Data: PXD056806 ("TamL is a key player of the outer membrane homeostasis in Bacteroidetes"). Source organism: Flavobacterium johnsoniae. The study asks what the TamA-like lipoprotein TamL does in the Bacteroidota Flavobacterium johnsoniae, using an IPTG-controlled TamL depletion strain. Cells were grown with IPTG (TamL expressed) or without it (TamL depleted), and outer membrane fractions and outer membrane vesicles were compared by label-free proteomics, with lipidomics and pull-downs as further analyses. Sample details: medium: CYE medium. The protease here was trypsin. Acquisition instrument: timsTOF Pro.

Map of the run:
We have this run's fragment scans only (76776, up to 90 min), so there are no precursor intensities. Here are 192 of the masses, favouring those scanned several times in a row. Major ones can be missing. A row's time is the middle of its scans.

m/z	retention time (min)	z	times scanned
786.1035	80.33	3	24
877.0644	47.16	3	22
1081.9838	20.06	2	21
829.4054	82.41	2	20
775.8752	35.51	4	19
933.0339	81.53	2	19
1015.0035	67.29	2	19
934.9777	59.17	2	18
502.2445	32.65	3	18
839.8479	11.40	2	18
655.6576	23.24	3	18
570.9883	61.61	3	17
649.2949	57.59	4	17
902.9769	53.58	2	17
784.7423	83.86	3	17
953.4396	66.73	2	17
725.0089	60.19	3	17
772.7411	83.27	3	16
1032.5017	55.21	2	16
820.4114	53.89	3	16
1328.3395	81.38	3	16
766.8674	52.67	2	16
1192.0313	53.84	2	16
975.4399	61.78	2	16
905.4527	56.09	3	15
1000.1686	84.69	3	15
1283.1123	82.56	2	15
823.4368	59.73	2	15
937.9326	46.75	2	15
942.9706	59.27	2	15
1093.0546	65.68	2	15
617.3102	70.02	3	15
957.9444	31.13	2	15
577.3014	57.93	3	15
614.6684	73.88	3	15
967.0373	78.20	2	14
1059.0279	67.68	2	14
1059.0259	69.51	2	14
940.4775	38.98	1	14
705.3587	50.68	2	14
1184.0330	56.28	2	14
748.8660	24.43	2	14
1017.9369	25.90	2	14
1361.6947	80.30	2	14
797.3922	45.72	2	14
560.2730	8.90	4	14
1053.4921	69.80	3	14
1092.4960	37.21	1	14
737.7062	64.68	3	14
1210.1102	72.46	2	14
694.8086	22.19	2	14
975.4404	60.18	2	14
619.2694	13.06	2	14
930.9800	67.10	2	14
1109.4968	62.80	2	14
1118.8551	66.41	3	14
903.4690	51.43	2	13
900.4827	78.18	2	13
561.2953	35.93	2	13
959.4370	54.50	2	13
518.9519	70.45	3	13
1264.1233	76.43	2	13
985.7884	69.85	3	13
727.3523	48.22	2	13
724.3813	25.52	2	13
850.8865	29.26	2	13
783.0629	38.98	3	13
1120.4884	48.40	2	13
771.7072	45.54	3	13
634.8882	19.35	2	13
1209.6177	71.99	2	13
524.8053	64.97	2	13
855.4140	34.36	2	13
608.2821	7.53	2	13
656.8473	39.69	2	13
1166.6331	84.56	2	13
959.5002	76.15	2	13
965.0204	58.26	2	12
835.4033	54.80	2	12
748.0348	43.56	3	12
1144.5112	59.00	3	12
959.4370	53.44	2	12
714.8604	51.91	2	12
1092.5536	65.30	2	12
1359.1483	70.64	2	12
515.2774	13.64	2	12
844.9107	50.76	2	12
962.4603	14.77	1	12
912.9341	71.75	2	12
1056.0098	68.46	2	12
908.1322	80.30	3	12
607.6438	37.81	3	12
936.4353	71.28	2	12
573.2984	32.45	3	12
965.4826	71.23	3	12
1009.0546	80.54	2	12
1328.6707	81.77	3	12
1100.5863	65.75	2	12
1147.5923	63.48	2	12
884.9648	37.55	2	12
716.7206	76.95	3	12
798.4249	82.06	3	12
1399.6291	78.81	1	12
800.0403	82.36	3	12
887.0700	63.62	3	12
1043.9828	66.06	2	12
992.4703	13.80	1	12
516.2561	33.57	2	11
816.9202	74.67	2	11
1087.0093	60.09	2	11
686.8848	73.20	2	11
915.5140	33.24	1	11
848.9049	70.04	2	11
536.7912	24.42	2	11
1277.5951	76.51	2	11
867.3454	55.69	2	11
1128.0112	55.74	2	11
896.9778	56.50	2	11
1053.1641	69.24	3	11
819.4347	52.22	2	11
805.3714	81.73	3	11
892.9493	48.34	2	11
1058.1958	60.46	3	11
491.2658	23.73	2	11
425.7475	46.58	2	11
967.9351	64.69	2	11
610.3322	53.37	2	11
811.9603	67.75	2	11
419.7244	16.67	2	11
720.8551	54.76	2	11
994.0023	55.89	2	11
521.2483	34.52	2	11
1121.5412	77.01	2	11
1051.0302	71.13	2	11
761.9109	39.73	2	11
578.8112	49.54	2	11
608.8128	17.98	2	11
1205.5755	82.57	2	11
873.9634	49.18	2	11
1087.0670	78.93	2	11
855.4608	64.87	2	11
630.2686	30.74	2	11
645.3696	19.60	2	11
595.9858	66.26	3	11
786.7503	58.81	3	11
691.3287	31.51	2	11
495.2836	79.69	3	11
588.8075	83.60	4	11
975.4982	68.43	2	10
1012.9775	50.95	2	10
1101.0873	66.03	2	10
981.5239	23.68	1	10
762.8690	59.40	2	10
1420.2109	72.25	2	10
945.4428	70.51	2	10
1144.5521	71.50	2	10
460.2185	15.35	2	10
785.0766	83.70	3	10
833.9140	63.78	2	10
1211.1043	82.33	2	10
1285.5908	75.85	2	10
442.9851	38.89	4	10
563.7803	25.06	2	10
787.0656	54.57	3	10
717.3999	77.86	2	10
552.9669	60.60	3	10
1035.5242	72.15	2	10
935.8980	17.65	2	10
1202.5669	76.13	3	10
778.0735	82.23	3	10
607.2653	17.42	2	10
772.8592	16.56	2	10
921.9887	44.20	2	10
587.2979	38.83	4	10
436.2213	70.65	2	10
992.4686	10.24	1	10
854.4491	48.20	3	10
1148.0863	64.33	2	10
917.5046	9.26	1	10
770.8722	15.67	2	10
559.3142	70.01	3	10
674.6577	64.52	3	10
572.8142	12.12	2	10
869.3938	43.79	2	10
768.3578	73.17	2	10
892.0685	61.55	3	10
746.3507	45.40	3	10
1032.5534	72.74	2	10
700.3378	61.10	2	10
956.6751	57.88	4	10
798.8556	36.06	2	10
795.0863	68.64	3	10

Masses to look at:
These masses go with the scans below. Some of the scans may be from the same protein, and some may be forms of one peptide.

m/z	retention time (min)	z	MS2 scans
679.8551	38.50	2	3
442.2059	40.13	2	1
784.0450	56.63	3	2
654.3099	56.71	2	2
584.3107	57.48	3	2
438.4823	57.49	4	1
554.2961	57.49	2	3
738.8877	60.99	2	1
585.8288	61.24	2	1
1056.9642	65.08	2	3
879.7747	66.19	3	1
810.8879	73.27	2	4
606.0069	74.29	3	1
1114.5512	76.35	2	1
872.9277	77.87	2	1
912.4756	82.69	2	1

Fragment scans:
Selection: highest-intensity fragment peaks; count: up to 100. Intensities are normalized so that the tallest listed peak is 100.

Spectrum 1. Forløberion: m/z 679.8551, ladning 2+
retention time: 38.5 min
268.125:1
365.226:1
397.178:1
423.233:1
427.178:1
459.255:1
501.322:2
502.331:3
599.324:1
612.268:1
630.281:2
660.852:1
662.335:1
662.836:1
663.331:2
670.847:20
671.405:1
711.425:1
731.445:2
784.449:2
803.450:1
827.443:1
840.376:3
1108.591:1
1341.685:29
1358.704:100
Interpretation: no confident match

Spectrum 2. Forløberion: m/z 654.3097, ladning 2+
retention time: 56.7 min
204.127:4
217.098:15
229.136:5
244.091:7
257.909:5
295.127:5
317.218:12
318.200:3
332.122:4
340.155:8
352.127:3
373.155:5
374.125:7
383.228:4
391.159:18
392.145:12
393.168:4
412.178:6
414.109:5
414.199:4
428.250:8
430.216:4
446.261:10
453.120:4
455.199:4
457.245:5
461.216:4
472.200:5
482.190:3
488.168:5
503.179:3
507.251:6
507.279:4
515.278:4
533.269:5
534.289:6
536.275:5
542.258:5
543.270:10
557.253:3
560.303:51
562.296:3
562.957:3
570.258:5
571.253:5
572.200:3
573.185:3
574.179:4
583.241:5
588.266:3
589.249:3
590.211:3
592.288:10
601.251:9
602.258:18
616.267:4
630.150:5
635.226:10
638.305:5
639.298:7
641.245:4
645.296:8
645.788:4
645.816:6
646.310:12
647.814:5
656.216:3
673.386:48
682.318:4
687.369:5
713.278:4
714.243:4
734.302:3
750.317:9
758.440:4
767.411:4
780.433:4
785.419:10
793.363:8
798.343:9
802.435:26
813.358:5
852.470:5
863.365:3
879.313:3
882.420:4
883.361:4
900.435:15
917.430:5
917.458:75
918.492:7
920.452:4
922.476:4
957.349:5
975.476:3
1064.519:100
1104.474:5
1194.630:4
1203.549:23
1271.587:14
Interpretation: NEFDELNEIGK, probability 0.99
Peak assignments: 244.091 b2, 317.218 y3, 373.155 b3-H2O, 391.159 b3, 392.145 EFD internal, 414.199 NEIG internal, 428.250 y4-H2O, 446.261 y4, 472.200 DELN internal, 488.168 b4-H2O, 543.270 y5-NH3, 560.303 y5, 635.226 b5, 645.296 prec-H2O^2, 645.788 prec-NH3^2, 673.386 y6, 785.419 y7-NH3, 802.435 y7, 900.435 y8-NH3, 917.458 y8, 1064.519 y9, 1104.474 b9

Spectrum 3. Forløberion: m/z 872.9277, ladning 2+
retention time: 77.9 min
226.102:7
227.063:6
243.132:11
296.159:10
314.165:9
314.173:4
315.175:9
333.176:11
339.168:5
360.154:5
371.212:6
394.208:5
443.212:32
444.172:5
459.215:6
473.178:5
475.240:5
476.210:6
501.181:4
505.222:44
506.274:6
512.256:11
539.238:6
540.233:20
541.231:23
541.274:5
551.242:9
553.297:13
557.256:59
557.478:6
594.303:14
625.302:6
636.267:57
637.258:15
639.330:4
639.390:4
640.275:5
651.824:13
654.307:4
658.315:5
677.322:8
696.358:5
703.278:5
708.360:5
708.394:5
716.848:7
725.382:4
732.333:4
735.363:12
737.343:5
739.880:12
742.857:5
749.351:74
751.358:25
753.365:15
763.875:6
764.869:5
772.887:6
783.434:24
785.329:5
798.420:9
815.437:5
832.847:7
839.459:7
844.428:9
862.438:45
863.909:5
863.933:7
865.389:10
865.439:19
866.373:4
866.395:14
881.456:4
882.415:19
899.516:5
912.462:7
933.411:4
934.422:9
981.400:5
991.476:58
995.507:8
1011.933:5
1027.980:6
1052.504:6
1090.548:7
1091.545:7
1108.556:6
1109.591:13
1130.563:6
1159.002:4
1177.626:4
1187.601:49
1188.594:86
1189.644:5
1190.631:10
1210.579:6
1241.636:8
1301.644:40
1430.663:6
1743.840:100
Interpretation: not identified
Part of the spectrum fits: EALENPVELLMNGDAK/2 at m/z 871.93, with 314.173 b3, 333.176 y3, 443.212 b4, 557.256 b5, 654.307 b6, 882.415 b8, 995.507 b9

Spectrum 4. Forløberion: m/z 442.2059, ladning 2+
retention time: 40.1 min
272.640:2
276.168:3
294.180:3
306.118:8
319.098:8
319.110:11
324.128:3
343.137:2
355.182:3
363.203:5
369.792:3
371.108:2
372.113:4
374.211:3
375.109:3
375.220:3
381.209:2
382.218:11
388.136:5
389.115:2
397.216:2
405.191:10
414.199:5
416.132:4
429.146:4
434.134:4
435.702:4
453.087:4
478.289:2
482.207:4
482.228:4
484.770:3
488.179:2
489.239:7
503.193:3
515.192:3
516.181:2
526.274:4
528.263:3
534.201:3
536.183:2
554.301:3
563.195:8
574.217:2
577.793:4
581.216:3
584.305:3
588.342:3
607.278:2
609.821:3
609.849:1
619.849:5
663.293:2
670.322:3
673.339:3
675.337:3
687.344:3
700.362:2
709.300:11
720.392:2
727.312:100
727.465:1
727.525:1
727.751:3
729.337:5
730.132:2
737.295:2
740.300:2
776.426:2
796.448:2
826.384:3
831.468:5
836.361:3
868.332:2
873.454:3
Interpretation: no peptide assigned

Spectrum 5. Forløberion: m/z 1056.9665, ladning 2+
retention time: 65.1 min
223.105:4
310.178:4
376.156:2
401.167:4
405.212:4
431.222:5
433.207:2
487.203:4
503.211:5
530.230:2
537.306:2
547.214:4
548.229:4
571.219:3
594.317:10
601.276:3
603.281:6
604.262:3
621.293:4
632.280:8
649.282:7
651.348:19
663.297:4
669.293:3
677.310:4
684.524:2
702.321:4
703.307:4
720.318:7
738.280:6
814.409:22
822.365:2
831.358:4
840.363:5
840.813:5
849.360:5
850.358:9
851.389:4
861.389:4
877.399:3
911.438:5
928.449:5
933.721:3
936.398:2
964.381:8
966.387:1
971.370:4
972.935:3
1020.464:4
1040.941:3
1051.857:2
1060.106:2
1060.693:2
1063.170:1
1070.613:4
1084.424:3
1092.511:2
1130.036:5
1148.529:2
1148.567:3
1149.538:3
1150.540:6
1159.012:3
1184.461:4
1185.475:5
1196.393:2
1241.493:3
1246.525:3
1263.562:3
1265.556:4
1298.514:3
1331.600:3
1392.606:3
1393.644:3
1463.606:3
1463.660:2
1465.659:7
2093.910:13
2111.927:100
Interpretation: none found
Part of the spectrum fits: GLDFDTAEDGYNYGGNIYK/2 at m/z 1056.46, with 310.178 y2, 433.207 b4, 537.306 y4, 649.282 b6, 651.348 y6, 720.318 b7, 814.409 y7, 849.360 b8, 928.449 y8, 1148.529 y10, 1263.562 y11, 1298.514 b12, 1392.606 y12

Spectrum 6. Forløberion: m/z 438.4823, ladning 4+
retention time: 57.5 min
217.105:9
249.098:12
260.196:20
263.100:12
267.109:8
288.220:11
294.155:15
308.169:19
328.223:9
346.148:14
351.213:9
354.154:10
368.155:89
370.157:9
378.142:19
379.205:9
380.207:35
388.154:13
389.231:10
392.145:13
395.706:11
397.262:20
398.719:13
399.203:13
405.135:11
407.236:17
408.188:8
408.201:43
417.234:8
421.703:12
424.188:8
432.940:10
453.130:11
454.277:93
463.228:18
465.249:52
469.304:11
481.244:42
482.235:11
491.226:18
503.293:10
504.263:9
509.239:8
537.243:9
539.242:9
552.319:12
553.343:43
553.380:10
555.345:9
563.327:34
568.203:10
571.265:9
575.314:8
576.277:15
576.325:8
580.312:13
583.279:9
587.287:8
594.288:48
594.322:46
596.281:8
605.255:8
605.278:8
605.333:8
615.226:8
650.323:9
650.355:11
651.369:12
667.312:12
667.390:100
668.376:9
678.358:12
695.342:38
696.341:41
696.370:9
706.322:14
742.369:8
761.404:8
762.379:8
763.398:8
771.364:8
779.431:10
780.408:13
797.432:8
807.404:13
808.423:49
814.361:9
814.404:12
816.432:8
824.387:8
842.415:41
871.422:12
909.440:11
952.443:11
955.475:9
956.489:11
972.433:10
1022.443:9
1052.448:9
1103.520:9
Interpretation: LTEHIVDFENVGHLK, probability 0.99
Peak assignments: 260.196 y2, 294.155 VGH internal, 308.169 GHL internal, 368.155 TEH internal, 392.145 DFE internal, 395.706 b7-H2O^2, 397.262 y3, 398.719 y7^2, 408.201 NVGH internal, 454.277 y4, 463.228 b4-H2O, 465.249 HIVD internal, 481.244 b4, 553.343 y5, 576.325 b5-H2O, 594.322 b5, 650.355 y6-NH3, 667.390 y6, 808.423 b7, 955.475 b8

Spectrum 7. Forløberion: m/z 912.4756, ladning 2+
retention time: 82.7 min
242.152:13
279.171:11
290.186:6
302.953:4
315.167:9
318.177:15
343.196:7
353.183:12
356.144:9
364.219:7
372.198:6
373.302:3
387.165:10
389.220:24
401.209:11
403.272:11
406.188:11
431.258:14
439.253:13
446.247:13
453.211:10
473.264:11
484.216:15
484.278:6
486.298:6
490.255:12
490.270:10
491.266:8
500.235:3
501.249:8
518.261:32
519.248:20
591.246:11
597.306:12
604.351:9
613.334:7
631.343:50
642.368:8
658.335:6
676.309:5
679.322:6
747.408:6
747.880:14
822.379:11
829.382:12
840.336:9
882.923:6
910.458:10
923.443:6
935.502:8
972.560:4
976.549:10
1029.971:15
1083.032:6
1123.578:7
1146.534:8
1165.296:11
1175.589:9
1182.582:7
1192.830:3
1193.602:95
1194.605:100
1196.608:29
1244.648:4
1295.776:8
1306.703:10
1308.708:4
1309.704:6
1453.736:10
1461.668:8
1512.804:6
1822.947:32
Interpretation: EAIGFIPWYFNLPEK, probability 0.90
Peak assignments: 242.152 AIG internal, 353.183 b4-H2O, 389.220 AIGF internal, 486.298 y4, 490.270 a5, 518.261 b5, 597.306 y9^2, 613.334 b6-H2O, 631.343 b6, 747.408 y6, 910.458 y7, 1175.589 y9-H2O, 1193.602 y9, 1194.605 y9+i, 1306.703 y10, 1453.736 y11

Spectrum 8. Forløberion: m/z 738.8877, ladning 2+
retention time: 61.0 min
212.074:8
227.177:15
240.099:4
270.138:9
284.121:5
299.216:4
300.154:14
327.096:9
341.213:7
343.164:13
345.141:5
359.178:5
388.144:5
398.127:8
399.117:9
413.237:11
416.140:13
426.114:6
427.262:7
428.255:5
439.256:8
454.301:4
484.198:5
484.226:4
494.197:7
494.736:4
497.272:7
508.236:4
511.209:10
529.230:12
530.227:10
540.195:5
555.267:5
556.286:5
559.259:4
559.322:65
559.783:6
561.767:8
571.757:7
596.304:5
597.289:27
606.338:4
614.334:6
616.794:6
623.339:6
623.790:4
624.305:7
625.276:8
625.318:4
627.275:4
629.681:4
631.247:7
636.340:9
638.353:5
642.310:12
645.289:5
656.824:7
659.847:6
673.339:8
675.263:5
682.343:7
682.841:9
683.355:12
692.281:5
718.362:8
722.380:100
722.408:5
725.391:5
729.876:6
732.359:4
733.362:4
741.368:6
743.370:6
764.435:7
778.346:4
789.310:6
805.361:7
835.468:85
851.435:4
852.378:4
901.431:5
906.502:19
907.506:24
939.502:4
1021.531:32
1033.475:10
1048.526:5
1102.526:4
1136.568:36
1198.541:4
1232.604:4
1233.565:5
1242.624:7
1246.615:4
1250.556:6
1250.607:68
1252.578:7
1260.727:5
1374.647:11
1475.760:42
Interpretation: LLNDDALYNNLAK, probability 0.99
Peak assignments: 227.177 b2, 300.154 DAL internal, 341.213 b3, 343.164 LND internal, 416.140 NDDA internal, 428.255 y4-NH3, 559.322 y5, 559.783 y10-H2O^2, 616.794 y11-H2O^2, 624.305 b6-H2O, 625.276 b6-NH3, 642.310 b6, 673.339 y12-H2O^2, 682.343 y12^2, 682.841 y12^2+i, 722.380 y6, 729.876 prec-H2O^2, 835.468 y7, 901.431 b8-NH3, 906.502 y8, 1021.531 y9, 1136.568 y10, 1232.604 y11-H2O, 1233.565 y11-NH3, 1242.624 b11-NH3, 1250.607 y11

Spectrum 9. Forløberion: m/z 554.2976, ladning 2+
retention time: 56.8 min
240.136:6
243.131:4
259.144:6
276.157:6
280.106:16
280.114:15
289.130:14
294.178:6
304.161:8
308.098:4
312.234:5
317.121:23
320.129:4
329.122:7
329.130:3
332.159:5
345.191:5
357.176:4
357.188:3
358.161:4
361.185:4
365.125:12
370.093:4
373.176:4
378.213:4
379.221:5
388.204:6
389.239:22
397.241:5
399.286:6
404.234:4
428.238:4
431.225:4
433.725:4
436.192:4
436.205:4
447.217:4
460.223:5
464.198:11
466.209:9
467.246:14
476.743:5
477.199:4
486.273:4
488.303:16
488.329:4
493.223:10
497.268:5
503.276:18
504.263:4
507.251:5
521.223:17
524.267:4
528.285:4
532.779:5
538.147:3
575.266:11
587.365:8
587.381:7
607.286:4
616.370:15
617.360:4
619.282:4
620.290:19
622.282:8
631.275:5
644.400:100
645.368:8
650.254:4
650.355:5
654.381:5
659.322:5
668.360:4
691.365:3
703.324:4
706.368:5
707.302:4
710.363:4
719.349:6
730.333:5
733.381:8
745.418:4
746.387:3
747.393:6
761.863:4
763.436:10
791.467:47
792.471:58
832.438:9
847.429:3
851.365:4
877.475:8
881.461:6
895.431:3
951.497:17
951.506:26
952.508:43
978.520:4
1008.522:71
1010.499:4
Interpretation: VGC(cam)FGVVLEK, probability 0.99
Peak assignments: 276.157 y2, 289.130 a3, 389.239 y3, 436.205 a4, 464.198 b4, 467.246 y8-H2O^2, 488.303 y4, 493.223 a5, 521.223 b5, 587.381 y5, 620.290 b6, 644.400 y6, 691.365 a7, 719.349 b7, 791.467 y7, 832.438 b8, 951.497 y8, 1008.522 y9

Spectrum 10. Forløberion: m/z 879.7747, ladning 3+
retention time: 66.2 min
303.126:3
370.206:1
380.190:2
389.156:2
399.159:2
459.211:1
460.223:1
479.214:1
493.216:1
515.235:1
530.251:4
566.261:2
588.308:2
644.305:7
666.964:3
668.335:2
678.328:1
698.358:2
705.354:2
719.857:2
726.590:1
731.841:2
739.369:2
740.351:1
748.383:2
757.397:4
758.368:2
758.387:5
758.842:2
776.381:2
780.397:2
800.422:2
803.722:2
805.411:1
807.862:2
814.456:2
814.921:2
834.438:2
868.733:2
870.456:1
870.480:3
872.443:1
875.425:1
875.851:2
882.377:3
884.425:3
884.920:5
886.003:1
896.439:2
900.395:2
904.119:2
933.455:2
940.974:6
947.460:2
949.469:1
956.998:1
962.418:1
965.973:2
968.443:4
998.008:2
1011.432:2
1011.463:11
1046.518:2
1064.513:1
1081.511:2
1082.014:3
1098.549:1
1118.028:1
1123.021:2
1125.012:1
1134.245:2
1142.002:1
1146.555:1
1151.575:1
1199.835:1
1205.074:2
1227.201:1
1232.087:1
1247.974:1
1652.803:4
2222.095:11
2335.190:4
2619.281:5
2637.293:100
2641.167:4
Interpretation: ASGSLNNILDTNKGQIN(deam)GMVSNFNK, probability 0.85 or other, probability 0.15
Peak assignments: 303.126 b4, 530.251 b6, 644.305 b7, 739.369 b8-H2O, 740.351 b8-NH3, 748.383 b15-H2O^2, 757.397 b8, 776.381 y14^2, 805.411 b16-NH3^2, 870.480 b9, 875.425 y16-H2O^2, 884.425 y16^2, 884.920 y16^2+i, 896.439 y8, 940.974 y17^2, 1011.463 y9, 1652.803 y15, 2222.095 y20, 2335.190 y21, 2637.293 prec

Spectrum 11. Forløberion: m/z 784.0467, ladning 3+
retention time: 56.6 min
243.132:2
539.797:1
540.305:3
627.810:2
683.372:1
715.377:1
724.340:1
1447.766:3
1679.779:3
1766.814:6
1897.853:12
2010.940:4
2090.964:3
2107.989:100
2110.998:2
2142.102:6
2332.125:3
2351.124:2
Interpretation: none found

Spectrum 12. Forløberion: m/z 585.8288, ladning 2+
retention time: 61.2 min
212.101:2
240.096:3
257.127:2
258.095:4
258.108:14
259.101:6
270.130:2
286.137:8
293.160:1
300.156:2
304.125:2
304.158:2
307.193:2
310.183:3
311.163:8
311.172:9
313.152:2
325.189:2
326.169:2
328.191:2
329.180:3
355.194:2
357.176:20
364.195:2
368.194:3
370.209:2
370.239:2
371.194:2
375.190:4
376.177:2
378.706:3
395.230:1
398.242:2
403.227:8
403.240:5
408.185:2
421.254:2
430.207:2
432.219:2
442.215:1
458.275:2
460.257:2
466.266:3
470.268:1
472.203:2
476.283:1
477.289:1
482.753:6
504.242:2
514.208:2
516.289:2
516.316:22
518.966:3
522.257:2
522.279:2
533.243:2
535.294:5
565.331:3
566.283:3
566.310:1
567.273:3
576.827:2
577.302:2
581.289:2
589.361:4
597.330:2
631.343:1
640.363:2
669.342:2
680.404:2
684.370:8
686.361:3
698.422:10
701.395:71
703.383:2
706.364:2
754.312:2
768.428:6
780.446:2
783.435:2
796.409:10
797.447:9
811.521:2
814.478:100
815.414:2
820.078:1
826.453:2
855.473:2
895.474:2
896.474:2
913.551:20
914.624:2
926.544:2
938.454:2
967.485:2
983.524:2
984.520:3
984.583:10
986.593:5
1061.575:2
Interpretation: no confident match
Part of the spectrum fits: ANAVLNALVER/2 at m/z 585.33, with 257.127 b3, 403.227 y3, 516.316 y4, 701.395 y6, 814.478 y7, 913.551 y8, 984.583 y9

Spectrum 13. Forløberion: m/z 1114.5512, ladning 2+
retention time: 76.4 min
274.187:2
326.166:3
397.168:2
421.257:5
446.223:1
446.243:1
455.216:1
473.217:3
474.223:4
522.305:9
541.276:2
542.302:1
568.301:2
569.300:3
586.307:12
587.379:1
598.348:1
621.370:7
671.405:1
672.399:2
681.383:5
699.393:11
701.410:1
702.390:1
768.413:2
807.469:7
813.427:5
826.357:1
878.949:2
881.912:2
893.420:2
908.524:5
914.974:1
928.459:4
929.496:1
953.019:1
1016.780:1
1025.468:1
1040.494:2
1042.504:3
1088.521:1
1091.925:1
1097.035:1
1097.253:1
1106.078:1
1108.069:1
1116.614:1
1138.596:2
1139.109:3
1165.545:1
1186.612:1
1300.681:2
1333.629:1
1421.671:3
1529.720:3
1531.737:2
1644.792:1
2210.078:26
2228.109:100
Interpretation: LTEELLNDNDYTSVVTFVR, probability 0.99
Peak assignments: 274.187 y2, 326.166 b3-H2O, 421.257 y3, 455.216 b4-H2O, 473.217 b4, 522.305 y4, 568.301 b5-H2O, 586.307 b5, 621.370 y5, 681.383 b6-H2O, 699.393 b6, 807.469 y7, 813.427 b7, 908.524 y8, 928.459 b8, 1025.468 b9-NH3, 1042.504 b9, 1186.612 y10, 1529.720 y13, 2228.109 prec

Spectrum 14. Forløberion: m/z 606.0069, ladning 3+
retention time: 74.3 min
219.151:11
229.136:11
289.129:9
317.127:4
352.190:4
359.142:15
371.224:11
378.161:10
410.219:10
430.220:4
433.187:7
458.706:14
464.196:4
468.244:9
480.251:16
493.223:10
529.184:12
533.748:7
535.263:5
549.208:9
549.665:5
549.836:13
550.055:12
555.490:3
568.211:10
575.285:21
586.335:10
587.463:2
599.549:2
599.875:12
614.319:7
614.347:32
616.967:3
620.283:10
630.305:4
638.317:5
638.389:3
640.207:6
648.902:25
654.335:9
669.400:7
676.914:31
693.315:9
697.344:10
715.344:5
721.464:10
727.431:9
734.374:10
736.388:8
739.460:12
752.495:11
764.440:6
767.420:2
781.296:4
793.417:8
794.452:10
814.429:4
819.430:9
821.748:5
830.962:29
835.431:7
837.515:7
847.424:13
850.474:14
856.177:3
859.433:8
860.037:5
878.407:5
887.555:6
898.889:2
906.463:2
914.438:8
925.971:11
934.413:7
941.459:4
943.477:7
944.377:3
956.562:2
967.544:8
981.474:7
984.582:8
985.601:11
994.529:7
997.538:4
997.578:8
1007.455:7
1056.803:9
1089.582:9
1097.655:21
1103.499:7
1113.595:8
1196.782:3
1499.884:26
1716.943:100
Relative to scan 9, this peptide measures about 708.42 Da heavier. Shared peaks include scan 9's b4 and b6. Shifted by that mass: that scan's y2 to 984.582 (y9 here), y3 to 1097.655 (y10 here), y7 to 1499.884 (y14 here), y9 to 1716.943 (y16 here).
Interpretation: VGC(cam)FGVVLEKIPADLAK, probability 0.99
Peak assignments: 289.129 a3, 317.127 b3, 464.196 b4, 468.244 PADLA internal, 614.347 y6, 620.283 b6, 676.914 y13^2, 727.431 y7, 734.374 b14-H2O^2, 814.429 b8-H2O, 837.515 y8-H2O, 850.474 y16-NH3^2, 943.477 b9-H2O, 967.544 y9-NH3, 984.582 y9, 1089.582 b10, 1097.655 y10, 1499.884 y14, 1716.943 y16

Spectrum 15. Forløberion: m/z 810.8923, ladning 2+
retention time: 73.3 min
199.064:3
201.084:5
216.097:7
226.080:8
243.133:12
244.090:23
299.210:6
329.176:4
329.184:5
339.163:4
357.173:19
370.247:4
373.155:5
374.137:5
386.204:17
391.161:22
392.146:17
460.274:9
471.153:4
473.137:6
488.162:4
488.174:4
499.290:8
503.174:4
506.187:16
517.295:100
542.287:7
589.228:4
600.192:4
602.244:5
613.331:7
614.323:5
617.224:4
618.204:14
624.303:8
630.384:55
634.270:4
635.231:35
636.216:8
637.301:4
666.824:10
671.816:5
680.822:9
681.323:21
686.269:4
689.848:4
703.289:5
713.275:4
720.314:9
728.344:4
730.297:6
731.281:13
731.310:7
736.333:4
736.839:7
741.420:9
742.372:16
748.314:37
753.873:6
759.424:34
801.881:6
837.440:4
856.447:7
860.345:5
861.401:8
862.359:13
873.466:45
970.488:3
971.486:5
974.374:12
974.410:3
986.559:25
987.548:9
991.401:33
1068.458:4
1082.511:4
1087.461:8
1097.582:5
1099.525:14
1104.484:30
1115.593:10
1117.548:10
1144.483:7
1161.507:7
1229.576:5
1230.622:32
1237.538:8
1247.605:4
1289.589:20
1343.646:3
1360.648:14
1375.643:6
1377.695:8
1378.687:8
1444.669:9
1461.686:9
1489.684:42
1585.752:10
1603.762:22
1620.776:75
Against scan 2, the neutral mass is about 313.17 Da heavier. Recurring here: scan 2's b2, b3, b5 and b9. Shifted by that mass: that scan's y3 to 630.384 (y6 here), y4 to 759.424 (y7 here), y5 to 873.466 (y8 here), y6 to 986.559 (y9 here), y7 to 1115.593 (y10 here).
Interpretation: NEFDELNEIGKAEL, probability 0.99
Peak assignments: 216.097 a2, 226.080 b2-H2O, 243.133 y2-H2O, 244.090 b2, 299.210 IGK internal, 329.184 KAE internal, 370.247 IGKA internal, 373.155 b3-H2O, 374.137 b3-NH3, 386.204 GKAE internal, 391.161 b3, 392.146 EFD internal, 460.274 y4, 488.174 b4-H2O, 499.290 y5-H2O, 506.187 b4, 517.295 y5, 617.224 b5-H2O, 618.204 b5-NH3, 630.384 y6, 635.231 b5, 671.816 b12-H2O^2, 680.822 b12^2, 730.297 b6-H2O, 731.281 b6-NH3, 736.333 b13-H2O^2, 736.839 b13-NH3^2, 741.420 y7-H2O, 748.314 b6, 753.873 y13^2, 759.424 y7, 801.881 prec-H2O^2, 856.447 y8-NH3, 862.359 b7, 873.466 y8, 974.374 b8-NH3, 986.559 y9, 991.401 b8, 1087.461 b9-NH3, 1097.582 y10-H2O, 1104.484 b9, 1115.593 y10, 1144.483 b10-NH3, 1161.507 b10, 1230.622 y11, 1289.589 b11, 1360.648 b12, 1377.695 y12, 1378.687 y12+i, 1461.686 a13, 1489.684 b13, 1620.776 prec

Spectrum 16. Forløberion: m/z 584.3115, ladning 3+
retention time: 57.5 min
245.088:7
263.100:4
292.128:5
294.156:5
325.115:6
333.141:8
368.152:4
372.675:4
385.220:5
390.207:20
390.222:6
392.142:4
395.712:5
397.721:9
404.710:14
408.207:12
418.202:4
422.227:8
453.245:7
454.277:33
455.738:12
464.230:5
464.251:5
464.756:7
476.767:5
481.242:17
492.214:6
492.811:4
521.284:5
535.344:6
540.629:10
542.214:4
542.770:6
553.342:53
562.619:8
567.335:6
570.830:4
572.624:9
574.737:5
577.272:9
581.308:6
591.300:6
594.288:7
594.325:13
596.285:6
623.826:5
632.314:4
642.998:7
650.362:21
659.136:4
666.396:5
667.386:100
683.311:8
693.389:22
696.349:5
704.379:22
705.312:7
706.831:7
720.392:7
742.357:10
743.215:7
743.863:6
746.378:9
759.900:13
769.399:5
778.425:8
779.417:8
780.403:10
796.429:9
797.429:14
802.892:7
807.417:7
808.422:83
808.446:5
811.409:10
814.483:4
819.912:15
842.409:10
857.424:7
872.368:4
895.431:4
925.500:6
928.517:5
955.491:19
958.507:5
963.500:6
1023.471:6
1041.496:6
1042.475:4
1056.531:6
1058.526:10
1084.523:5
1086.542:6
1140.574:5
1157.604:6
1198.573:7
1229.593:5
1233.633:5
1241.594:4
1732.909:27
The same neutral mass as scan 6, at another charge and at about the same time. The peaks in common include scan 6's b4, b5, b7, b8, y4, y5 and y6.
Interpretation: LTEHIVDFENVGHLK, probability 0.99
Peak assignments: 263.100 DF internal, 294.156 VGH internal, 390.207 y7-NH3^2, 395.712 b7-H2O^2, 404.710 b7^2, 453.245 a4, 454.277 y4, 481.242 b4, 542.770 b9^2, 553.342 y5, 594.325 b5, 650.362 y6-NH3, 667.386 y6, 693.389 b6, 704.379 y12^2, 746.378 b13^2, 759.900 y13-H2O^2, 778.425 y7-H2O, 779.417 y7-NH3, 796.429 y7, 802.892 b14^2, 808.422 b7, 925.500 y8-H2O, 955.491 b8, 1041.496 y9-NH3, 1056.531 a9, 1058.526 y9, 1084.523 b9, 1140.574 y10-NH3, 1157.604 y10, 1198.573 b10

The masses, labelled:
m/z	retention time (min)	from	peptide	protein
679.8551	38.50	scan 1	unassigned	-
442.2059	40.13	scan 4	unassigned	-
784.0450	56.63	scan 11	unassigned	-
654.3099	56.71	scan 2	NEFDELNEIGK	DUF805 domain-containing protein (A5FLN8)
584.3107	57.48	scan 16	LTEHIVDFENVGHLK	NAD(P)-binding domain-containing protein (A5FCX2)
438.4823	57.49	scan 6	LTEHIVDFENVGHLK	NAD(P)-binding domain-containing protein (A5FCX2)
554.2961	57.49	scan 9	VGC(cam)FGVVLEK	panB
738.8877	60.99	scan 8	LLNDDALYNNLAK	Phospholipid/cholesterol/gamma-HCH transport system substrate-binding protein (A0A1M5IDS1)
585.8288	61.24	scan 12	unassigned	-
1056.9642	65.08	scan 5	unassigned	-
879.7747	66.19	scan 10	ASGSLNNILDTNKGQIN(deam)GMVSNFNK	Phospholipid/cholesterol/gamma-HCH transport system substrate-binding protein (A0A1M5IDS1)
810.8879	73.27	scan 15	NEFDELNEIGKAEL	DUF805 domain-containing protein (A5FLN8)
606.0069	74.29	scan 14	VGC(cam)FGVVLEKIPADLAK	panB
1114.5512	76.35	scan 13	LTEELLNDNDYTSVVTFVR	NAD(P)-binding domain-containing protein (A5FCX2)
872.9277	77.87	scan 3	unassigned	-
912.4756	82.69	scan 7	EAIGFIPWYFNLPEK	Hypothetical lipoprotein (A5FCI3)

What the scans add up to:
- Scans 2 and 15: 2 peptides of DUF805 domain-containing protein (Fjoh_0838, A5FLN8). These scans cover residues 110-123 of its 123 residues.
- Scans 6, 13 and 16: 2 peptides of NAD(P)-binding domain-containing protein (Fjoh_3938, A5FCX2). These scans cover residues 16-34 and 44-58 of its 212 residues.
- Scans 8 and 10: 2 peptides of Phospholipid/cholesterol/gamma-HCH transport system substrate-binding protein (SAMN05444388_10254, A0A1M5IDS1). These scans cover residues 192-216 and 264-276 of its 321 residues.
- Scans 9 and 14: 2 peptides of 3-methyl-2-oxobutanoate hydroxymethyltransferase (panB, A5FAQ5). These scans cover residues 182-198 of its 272 residues.